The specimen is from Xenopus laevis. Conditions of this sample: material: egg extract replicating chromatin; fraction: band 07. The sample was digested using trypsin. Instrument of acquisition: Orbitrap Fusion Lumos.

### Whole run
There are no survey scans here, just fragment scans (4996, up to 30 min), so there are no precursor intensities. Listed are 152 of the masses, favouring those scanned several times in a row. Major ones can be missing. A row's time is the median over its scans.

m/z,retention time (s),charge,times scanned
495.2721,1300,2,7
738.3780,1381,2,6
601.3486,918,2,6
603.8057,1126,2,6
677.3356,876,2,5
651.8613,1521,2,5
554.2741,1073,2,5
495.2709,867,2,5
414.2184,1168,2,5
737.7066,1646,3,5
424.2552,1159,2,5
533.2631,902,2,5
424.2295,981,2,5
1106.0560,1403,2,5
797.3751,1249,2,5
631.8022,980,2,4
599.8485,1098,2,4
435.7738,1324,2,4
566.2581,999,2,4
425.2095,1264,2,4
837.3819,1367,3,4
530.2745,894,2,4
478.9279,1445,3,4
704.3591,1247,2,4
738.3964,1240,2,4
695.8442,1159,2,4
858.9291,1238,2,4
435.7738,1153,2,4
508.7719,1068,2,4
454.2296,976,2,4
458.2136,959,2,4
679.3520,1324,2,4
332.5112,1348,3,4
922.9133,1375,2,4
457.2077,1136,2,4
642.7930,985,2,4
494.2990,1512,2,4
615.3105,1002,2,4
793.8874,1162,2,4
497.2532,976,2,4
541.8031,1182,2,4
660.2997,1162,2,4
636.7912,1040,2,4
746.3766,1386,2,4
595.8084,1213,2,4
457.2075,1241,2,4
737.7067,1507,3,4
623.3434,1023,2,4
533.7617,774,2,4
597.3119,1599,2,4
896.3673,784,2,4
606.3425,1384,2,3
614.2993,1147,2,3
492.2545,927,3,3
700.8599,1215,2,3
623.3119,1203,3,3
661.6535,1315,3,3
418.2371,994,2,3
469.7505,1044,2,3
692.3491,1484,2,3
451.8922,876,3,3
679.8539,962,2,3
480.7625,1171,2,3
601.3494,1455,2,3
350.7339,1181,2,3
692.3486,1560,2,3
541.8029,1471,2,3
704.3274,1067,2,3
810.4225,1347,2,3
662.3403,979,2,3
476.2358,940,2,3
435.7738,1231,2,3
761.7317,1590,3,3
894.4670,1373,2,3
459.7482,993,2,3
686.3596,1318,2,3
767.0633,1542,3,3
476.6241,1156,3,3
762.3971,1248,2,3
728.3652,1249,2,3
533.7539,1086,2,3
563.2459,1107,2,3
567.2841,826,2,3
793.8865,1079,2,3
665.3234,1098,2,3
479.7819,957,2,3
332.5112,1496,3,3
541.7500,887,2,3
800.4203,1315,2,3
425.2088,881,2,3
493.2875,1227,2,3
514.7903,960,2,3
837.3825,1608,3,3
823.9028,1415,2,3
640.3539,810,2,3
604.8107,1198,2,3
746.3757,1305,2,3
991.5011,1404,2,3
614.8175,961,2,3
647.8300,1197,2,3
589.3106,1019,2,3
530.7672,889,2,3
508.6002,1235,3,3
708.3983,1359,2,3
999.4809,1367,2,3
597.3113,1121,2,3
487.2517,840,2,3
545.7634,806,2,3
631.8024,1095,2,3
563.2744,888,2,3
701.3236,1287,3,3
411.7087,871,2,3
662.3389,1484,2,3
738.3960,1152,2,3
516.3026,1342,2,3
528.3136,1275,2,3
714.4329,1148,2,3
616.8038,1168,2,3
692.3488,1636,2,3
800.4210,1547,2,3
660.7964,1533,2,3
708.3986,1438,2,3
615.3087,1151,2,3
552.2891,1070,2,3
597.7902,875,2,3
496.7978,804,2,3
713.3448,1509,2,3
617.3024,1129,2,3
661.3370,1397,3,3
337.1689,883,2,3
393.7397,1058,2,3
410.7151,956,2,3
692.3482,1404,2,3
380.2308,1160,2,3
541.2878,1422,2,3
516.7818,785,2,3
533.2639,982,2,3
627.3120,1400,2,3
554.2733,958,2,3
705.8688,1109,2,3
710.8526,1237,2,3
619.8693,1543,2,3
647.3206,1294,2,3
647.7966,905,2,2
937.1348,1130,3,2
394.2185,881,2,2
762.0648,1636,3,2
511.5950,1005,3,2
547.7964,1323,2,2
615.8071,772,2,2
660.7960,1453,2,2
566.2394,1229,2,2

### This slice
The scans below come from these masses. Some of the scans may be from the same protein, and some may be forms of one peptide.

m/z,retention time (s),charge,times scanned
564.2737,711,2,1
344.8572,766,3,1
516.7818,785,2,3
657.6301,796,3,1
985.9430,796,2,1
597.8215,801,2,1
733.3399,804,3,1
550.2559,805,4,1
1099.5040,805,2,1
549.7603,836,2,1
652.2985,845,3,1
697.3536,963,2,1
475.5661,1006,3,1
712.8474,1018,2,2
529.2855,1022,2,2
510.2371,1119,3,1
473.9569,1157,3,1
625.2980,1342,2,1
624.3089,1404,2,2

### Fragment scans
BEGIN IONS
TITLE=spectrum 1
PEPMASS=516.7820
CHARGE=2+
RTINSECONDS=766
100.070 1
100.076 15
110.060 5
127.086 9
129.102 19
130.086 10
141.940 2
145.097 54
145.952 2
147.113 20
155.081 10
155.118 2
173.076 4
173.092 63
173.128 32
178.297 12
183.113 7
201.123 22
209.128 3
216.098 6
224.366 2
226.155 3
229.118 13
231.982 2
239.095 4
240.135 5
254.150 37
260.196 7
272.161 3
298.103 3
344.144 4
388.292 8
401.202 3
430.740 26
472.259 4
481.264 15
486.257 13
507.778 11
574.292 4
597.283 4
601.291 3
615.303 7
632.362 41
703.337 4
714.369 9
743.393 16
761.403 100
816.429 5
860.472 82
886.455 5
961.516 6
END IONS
Top hit: ATVEDEKLK (confidence 99%)
Matched peaks:
- 147.113: y1
- 260.196: y2
- 388.292: y3
- 632.362: y5
- 761.403: y6
- 860.472: y7
- 430.740: y7^2
- 961.516: y8
- 481.264: y8^2
- 173.092: b2
- 272.161: b3
- 401.202: b4
- 886.455: b8
- 129.102: y1-18
- 130.086: y1-17
- 743.393: y6-18
- 472.259: y8-18^2
- 155.081: b2-18
- 254.150: b3-18
- 145.097: a2
- 507.778: p-18^2
- 173.128: int(TV-28)
- 183.113: int(TV-18)
- 201.123: int(TV)
- 229.118: int(VE)
- 344.144: int(VED)
- 486.257: int(DEKL)

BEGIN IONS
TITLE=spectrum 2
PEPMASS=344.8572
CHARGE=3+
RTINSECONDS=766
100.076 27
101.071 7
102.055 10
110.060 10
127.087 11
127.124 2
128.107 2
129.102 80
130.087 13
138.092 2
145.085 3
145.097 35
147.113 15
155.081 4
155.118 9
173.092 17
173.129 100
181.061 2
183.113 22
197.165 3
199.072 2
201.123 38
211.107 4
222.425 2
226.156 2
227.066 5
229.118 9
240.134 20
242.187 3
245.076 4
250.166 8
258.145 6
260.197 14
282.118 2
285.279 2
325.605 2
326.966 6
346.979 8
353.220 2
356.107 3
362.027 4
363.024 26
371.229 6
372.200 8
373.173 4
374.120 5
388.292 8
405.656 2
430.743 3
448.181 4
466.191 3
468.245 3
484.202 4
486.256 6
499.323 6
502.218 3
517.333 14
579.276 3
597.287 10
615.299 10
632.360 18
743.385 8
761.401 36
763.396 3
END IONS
Same neutral mass as scan 1, at another charge and at about the same time. The peaks in common include that scan's b2, y1, y2, y3, y5, y6 and y7^2.
Top hit: ATVEDEKLK (confidence 99%)
Matched peaks:
- 147.113: y1
- 260.197: y2
- 388.292: y3
- 517.333: y4
- 632.360: y5
- 761.401: y6
- 430.743: y7^2
- 173.092: b2
- 129.102: y1-18
- 130.087: y1-17
- 242.187: y2-18
- 499.323: y4-18
- 250.166: y4-18^2
- 372.200: y6-18^2
- 155.081: b2-18
- 145.097: a2
- 353.220: int(EKL-18)
- 356.107: int(EDE-18)
- 371.229: int(EKL)
- 373.173: int(DEK)
- 374.120: int(EDE)
- 486.256: int(DEKL)
- 102.055: E immonium

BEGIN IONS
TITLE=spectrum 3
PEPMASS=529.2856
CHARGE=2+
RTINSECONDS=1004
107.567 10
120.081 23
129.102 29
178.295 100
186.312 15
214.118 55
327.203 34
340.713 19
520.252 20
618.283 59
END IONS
Top hit: VNLIAENER (confidence 90%)
Matched peaks:
- 618.283: y5
- 214.118: b2
- 327.203: b3

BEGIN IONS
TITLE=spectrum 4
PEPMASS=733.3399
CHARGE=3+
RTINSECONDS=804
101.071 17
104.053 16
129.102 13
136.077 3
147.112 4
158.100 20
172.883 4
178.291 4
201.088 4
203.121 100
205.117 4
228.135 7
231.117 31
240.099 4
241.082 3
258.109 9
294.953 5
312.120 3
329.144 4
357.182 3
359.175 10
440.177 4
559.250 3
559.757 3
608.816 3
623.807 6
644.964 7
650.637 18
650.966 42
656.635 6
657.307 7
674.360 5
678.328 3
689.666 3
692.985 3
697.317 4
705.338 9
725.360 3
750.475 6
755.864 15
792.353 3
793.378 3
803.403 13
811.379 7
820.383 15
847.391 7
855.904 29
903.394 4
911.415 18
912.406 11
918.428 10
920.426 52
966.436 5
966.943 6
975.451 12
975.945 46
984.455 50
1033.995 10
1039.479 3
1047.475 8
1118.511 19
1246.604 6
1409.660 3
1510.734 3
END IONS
Top hit: MVQEAETYKAEDEQQRDK (confidence 99%)
Matched peaks:
- 147.112: y1
- 674.360: y5
- 803.403: y6
- 918.428: y7
- 1047.475: y8
- 1118.511: y9
- 559.757: y9^2
- 1246.604: y10
- 623.807: y10^2
- 1409.660: y11
- 705.338: y11^2
- 1510.734: y12
- 755.864: y12^2
- 820.383: y13^2
- 855.904: y14^2
- 920.426: y15^2
- 984.455: y16^2
- 656.635: y16^3
- 1033.995: y17^2
- 689.666: y17^3
- 231.117: b2
- 359.175: b3
- 559.250: b5
- 129.102: y1-18
- 811.379: y13-18^2
- 847.391: y14-17^2
- 911.415: y15-18^2
- 975.451: y16-18^2
- 975.945: y16-17^2
- 203.121: a2
- 201.088: int(EA)
- 228.135: int(VQ)
- 240.099: int(QE-18)
- 258.109: int(QE)
- 329.144: int(QEA)
- 101.071: Q immonium
- 104.053: M immonium
- 136.077: Y immonium

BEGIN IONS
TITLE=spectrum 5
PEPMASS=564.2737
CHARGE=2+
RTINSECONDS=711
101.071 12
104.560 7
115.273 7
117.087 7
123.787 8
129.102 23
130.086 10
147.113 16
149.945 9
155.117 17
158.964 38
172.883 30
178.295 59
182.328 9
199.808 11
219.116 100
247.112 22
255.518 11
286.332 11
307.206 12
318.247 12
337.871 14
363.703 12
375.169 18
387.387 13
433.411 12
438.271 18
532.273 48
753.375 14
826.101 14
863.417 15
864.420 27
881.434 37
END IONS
Top hit: M(ox)VQEADKYK (confidence 98%)
Matched peaks:
- 147.113: y1
- 438.271: y3
- 753.375: y6
- 881.434: y7
- 247.112: b2
- 375.169: b3
- 129.102: y1-18
- 130.086: y1-17
- 863.417: y7-18
- 219.116: a2
- 532.273: p-64^2
- 101.071: Q immonium

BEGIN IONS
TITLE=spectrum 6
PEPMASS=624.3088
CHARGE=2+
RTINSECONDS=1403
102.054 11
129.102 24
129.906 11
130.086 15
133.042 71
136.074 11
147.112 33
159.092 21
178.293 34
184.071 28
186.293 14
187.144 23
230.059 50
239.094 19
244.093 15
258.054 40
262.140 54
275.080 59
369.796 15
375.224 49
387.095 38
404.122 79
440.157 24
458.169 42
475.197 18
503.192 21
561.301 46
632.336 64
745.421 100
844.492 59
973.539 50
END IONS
Top hit: C(cam)NEVIAWLDK (confidence 99%)
Matched peaks:
- 147.112: y1
- 262.140: y2
- 375.224: y3
- 561.301: y4
- 632.336: y5
- 745.421: y6
- 844.492: y7
- 973.539: y8
- 275.080: b2
- 404.122: b3
- 503.192: b4
- 129.102: y1-18
- 130.086: y1-17
- 258.054: b2-17
- 387.095: b3-17
- 133.042: a1
- 475.197: a4
- 244.093: int(NE)
- 102.054: E immonium
- 159.092: W immonium

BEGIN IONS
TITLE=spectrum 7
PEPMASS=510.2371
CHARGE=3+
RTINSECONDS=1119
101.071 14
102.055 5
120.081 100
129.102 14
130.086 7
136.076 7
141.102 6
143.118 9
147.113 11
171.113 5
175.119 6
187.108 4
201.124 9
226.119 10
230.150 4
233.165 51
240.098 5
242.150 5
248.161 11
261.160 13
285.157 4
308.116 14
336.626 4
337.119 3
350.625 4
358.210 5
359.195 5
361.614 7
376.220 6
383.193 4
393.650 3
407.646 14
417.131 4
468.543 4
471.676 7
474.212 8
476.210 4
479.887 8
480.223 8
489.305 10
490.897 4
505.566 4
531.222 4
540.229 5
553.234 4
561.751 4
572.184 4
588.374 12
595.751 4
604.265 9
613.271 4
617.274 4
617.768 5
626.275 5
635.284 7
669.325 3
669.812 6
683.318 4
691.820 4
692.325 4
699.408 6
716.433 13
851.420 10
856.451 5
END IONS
Top hit: unidentified

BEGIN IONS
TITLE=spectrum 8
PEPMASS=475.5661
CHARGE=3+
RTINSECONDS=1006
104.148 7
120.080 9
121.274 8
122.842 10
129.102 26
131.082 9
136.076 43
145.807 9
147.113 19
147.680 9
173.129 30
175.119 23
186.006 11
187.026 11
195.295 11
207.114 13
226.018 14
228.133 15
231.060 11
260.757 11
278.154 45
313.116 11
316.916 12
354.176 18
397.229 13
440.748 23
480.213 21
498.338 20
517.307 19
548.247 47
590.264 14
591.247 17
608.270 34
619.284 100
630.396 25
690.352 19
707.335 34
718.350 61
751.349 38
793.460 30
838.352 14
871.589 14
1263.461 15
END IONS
Top hit: RFEDAVVQSDMK (confidence 99%)
Matched peaks:
- 147.113: y1
- 278.154: y2
- 480.213: y4
- 608.270: y5
- 707.335: y6
- 354.176: y6^2
- 548.247: b4
- 619.284: b5
- 718.350: b6
- 129.102: y1-18
- 590.264: y5-18
- 591.247: y5-17
- 228.133: int(VQ)
- 120.080: F immonium

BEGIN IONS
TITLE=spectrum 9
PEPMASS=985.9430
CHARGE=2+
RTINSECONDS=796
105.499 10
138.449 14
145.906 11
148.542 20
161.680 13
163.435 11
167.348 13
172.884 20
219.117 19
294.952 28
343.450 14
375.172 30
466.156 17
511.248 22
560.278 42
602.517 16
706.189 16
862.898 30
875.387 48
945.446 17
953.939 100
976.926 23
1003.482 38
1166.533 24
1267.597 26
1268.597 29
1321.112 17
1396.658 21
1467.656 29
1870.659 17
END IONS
Top hit: M(ox)VQEAETYKAEDEQQR (confidence 99%)
Matched peaks:
- 560.278: y4
- 875.387: y7
- 1003.482: y8
- 1166.533: y9
- 1267.597: y10
- 1396.658: y11
- 1467.656: y12
- 862.898: y14^2
- 375.172: b3
- 219.117: a2
- 953.939: p-64^2
- 976.926: p-18^2
- 1268.597: y10 isotope

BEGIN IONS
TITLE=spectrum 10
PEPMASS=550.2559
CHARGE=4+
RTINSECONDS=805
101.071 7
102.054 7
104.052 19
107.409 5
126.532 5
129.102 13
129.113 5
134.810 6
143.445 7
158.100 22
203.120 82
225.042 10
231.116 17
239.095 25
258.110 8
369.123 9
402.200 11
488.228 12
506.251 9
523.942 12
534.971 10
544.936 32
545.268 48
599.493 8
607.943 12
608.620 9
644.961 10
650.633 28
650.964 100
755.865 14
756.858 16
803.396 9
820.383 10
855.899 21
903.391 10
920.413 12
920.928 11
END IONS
Same neutral mass as scan 4, in a different charge state and at about the same time. Recurring here: that scan's b2, y6, y12^2, y13^2, y14^2 and y15^2.
Top hit: MVQEAETYKAEDEQQRDK (confidence 90%)
Matched peaks:
- 803.396: y6
- 402.200: y6^2
- 755.865: y12^2
- 820.383: y13^2
- 855.899: y14^2
- 920.413: y15^2
- 231.116: b2
- 129.102: y1-18
- 203.120: a2
- 101.071: Q immonium
- 102.054: E immonium
- 104.052: M immonium
- 129.113: R immonium

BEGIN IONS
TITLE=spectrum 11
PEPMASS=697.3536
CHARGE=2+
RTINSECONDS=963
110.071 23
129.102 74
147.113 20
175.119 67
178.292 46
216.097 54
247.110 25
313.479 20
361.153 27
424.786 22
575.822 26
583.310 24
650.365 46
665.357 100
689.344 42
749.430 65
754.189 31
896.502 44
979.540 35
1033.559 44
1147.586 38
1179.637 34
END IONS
Top hit: M(ox)VNHFVAEFKR (confidence 99%)
Matched peaks:
- 175.119: y1
- 650.365: y5
- 749.430: y6
- 896.502: y7
- 1033.559: y8
- 1147.586: y9
- 247.110: b2
- 361.153: b3
- 665.357: p-64^2
- 110.071: H immonium

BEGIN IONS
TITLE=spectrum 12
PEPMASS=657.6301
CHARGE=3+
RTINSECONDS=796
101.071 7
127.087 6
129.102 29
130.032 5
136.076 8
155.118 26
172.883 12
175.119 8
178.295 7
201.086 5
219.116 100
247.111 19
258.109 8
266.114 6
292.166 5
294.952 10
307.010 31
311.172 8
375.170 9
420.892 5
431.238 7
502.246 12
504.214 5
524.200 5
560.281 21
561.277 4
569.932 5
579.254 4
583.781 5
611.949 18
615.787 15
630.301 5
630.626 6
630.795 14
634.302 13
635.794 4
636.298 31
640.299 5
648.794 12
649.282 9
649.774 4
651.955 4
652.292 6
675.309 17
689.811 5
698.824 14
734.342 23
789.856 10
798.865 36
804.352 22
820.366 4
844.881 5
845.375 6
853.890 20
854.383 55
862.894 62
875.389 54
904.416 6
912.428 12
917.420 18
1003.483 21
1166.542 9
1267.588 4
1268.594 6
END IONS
Same neutral mass as scan 9, at another charge and at about the same time. Shared peaks include scan 9's b3, y4, y7, y8, y9, y10 and y14^2.
Top hit: M(ox)VQEAETYKAEDEQQR (confidence 99%)
Matched peaks:
- 175.119: y1
- 431.238: y3
- 560.281: y4
- 675.309: y5
- 804.352: y6
- 875.389: y7
- 1003.483: y8
- 502.246: y8^2
- 1166.542: y9
- 583.781: y9^2
- 1267.588: y10
- 634.302: y10^2
- 698.824: y11^2
- 734.342: y12^2
- 798.865: y13^2
- 862.894: y14^2
- 912.428: y15^2
- 247.111: b2
- 375.170: b3
- 504.214: b4
- 648.794: b11^2
- 789.856: y13-18^2
- 853.890: y14-18^2
- 854.383: y14-17^2
- 311.172: b3-64
- 640.299: b6-64
- 219.116: a2
- 636.298: p-64^3
- 651.955: p-17^3
- 201.086: int(EA)
- 258.109: int(QE)
- 292.166: int(YK)
- 101.071: Q immonium
- 136.076: Y immonium
- 652.292: p-17^3 isotope
- 1268.594: y10 isotope

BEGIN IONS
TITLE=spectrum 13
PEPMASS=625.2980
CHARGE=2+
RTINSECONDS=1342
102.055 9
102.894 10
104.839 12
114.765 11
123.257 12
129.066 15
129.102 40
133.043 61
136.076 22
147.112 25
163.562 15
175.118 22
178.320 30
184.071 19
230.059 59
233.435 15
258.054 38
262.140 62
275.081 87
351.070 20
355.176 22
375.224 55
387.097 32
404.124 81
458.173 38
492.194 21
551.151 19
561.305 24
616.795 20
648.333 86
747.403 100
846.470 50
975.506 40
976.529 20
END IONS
Top hit: C(cam)NEVVSWLDK (confidence 99%)
Matched peaks:
- 147.112: y1
- 262.140: y2
- 375.224: y3
- 561.305: y4
- 648.333: y5
- 747.403: y6
- 846.470: y7
- 975.506: y8
- 275.081: b2
- 404.124: b3
- 129.102: y1-18
- 258.054: b2-17
- 387.097: b3-17
- 133.043: a1
- 102.055: E immonium

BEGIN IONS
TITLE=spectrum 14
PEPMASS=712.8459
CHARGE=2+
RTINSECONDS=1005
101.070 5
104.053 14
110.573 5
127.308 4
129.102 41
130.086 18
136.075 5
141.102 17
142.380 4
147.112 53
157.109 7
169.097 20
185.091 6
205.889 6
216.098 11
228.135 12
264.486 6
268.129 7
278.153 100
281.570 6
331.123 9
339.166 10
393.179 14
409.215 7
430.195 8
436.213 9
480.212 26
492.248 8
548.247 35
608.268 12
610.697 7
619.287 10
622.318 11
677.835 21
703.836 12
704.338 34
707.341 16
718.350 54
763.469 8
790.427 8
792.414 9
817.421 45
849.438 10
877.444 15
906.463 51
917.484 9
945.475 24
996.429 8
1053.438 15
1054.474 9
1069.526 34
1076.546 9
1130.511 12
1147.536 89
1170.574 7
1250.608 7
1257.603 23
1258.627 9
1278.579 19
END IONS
The same neutral mass as scan 8, in a different charge state and at about the same time. Recurring here: scan 8's b4, b5, b6, y1, y2, y4, y5 and y6.
Top hit: RFEDAVVQSDMK (confidence 99%)
Matched peaks:
- 147.112: y1
- 278.153: y2
- 393.179: y3
- 480.212: y4
- 608.268: y5
- 707.341: y6
- 877.444: y8
- 548.247: b4
- 619.287: b5
- 718.350: b6
- 817.421: b7
- 409.215: b7^2
- 945.475: b8
- 1147.536: b10
- 1278.579: b11
- 129.102: y1-18
- 130.086: y1-17
- 1130.511: b10-17
- 917.484: a8
- 703.836: p-18^2
- 704.338: p-17^2
- 216.098: int(QS)
- 228.135: int(VQ)
- 331.123: int(QSD)
- 430.195: int(VQSD)
- 101.070: Q immonium
- 104.053: M immonium
Probably mixed in: APSTYGGGLSVSSSR, charge 2, m/z 713.35; its peaks: b2 169.097, y4 436.213, y6 622.318, y9 849.438, y10 906.463, y11 1069.526, y12 1170.574, y13 1257.603

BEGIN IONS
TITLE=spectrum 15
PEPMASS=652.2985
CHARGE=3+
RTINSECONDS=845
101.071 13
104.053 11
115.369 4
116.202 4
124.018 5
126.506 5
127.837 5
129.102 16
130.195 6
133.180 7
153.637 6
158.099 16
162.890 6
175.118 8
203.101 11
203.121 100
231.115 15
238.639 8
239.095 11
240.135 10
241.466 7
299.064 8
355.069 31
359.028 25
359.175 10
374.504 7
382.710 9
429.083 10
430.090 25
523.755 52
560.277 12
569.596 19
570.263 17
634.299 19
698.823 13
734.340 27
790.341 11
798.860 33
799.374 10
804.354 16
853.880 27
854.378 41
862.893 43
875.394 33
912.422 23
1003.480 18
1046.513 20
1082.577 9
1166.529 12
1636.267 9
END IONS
Against scan 12, the neutral mass is about 15.99 Da lighter. The peaks in common include scan 12's y8, y9, y10^2, y11^2, y12^2, y13^2, y14^2 and y15^2. Moved by the same mass: that scan's b2 to 231.115, b3 to 359.175.
Top hit: MVQEAETYKAEDEQQR (confidence 99%)
Matched peaks:
- 175.118: y1
- 560.277: y4
- 804.354: y6
- 875.394: y7
- 1003.480: y8
- 1166.529: y9
- 634.299: y10^2
- 698.823: y11^2
- 734.340: y12^2
- 798.860: y13^2
- 862.893: y14^2
- 912.422: y15^2
- 231.115: b2
- 359.175: b3
- 790.341: y13-17^2
- 853.880: y14-18^2
- 854.378: y14-17^2
- 203.121: a2
- 101.071: Q immonium
- 104.053: M immonium

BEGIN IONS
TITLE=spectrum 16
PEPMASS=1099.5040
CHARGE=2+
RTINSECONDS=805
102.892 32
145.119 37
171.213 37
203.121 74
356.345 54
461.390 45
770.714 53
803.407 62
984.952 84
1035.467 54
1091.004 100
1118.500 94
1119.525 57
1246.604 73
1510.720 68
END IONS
Same neutral mass as scan 4, at another charge and at about the same time. Shared peaks include scan 4's y6, y9, y10 and y12.
Top hit: MVQEAETYKAEDEQQRDK (confidence 60%)
Matched peaks:
- 803.407: y6
- 1118.500: y9
- 1246.604: y10
- 1510.720: y12
- 203.121: a2
- 1091.004: p-17^2

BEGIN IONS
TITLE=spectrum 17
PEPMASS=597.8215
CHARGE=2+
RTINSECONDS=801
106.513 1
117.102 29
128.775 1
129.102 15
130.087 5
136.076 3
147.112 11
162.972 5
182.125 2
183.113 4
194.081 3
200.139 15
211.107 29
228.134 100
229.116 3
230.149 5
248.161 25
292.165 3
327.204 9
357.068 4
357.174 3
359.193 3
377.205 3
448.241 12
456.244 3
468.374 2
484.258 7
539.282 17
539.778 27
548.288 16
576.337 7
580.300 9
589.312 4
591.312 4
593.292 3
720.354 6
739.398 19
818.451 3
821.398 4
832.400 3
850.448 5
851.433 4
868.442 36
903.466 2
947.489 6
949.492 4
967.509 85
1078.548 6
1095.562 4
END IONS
Top hit: VQVEYKAETK (confidence 99%)
Matched peaks:
- 147.112: y1
- 248.161: y2
- 377.205: y3
- 448.241: y4
- 576.337: y5
- 739.398: y6
- 868.442: y7
- 967.509: y8
- 484.258: y8^2
- 1095.562: y9
- 548.288: y9^2
- 228.134: b2
- 327.204: b3
- 456.244: b4
- 947.489: b8
- 129.102: y1-18
- 130.087: y1-17
- 230.149: y2-18
- 359.193: y3-18
- 949.492: y8-18
- 1078.548: y9-17
- 539.282: y9-18^2
- 539.778: y9-17^2
- 211.107: b2-17
- 200.139: a2
- 589.312: p-17^2
- 229.116: int(VE)
- 292.165: int(YK)
- 136.076: Y immonium

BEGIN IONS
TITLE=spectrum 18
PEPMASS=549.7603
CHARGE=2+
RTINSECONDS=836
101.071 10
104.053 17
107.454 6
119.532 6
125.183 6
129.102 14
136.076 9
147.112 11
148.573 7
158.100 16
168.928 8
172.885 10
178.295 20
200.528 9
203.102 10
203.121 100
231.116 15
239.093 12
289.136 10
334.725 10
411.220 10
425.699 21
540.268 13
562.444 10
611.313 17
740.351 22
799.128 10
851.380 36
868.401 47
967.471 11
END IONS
Top hit: MVQEAETYK (confidence 99%)
Matched peaks:
- 147.112: y1
- 411.220: y3
- 540.268: y4
- 611.313: y5
- 740.351: y6
- 868.401: y7
- 967.471: y8
- 231.116: b2
- 129.102: y1-18
- 851.380: y7-17
- 425.699: y7-18^2
- 203.121: a2
- 101.071: Q immonium
- 104.053: M immonium
- 136.076: Y immonium

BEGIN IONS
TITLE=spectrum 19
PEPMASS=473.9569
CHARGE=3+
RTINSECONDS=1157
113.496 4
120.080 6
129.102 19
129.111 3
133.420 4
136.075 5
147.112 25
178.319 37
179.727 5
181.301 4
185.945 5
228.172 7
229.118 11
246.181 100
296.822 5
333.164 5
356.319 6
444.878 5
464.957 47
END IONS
Top hit: none found

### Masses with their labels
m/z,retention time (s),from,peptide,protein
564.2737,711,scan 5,M(ox)VQEADKYK,a variant or close relative of hspa8.L
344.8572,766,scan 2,ATVEDEKLK,a variant or close relative of hspa8.L
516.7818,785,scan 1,ATVEDEKLK,a variant or close relative of hspa8.L
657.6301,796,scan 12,M(ox)VQEAETYKAEDEQQR,hspa8.L
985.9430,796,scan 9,M(ox)VQEAETYKAEDEQQR,hspa8.L
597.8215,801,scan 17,VQVEYKAETK,hspa8.L
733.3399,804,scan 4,MVQEAETYKAEDEQQRDK,hspa8.L
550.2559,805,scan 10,MVQEAETYKAEDEQQRDK,hspa8.L
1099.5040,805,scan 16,MVQEAETYKAEDEQQRDK (uncertain),"hspa8.L, if the peptide is right"
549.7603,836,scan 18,MVQEAETYK,hspa8.L
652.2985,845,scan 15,MVQEAETYKAEDEQQR,hspa8.L
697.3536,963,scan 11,M(ox)VNHFVAEFKR,hspa8.L
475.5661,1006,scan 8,RFEDAVVQSDMK,hspa8.L
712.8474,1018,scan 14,RFEDAVVQSDMK,hspa8.L
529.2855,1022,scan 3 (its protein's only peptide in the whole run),VNLIAENER,gbp1.L (rests on one peptide)
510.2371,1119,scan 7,not assigned,-
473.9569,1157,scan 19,not assigned,-
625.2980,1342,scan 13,C(cam)NEVVSWLDK,hspa8.L
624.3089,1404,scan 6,C(cam)NEVIAWLDK,a variant or close relative of hspa8.L

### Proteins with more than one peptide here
- Scans 1, 2, 4, 5, 6, 8, 9, 10, 11, 12, 13, 14, 15, 17 and 18: 10 peptides of Heat shock 70 kDa protein (hspa8.L, Q7ZTK6) or of its close relatives. Scan 16 may belong here too.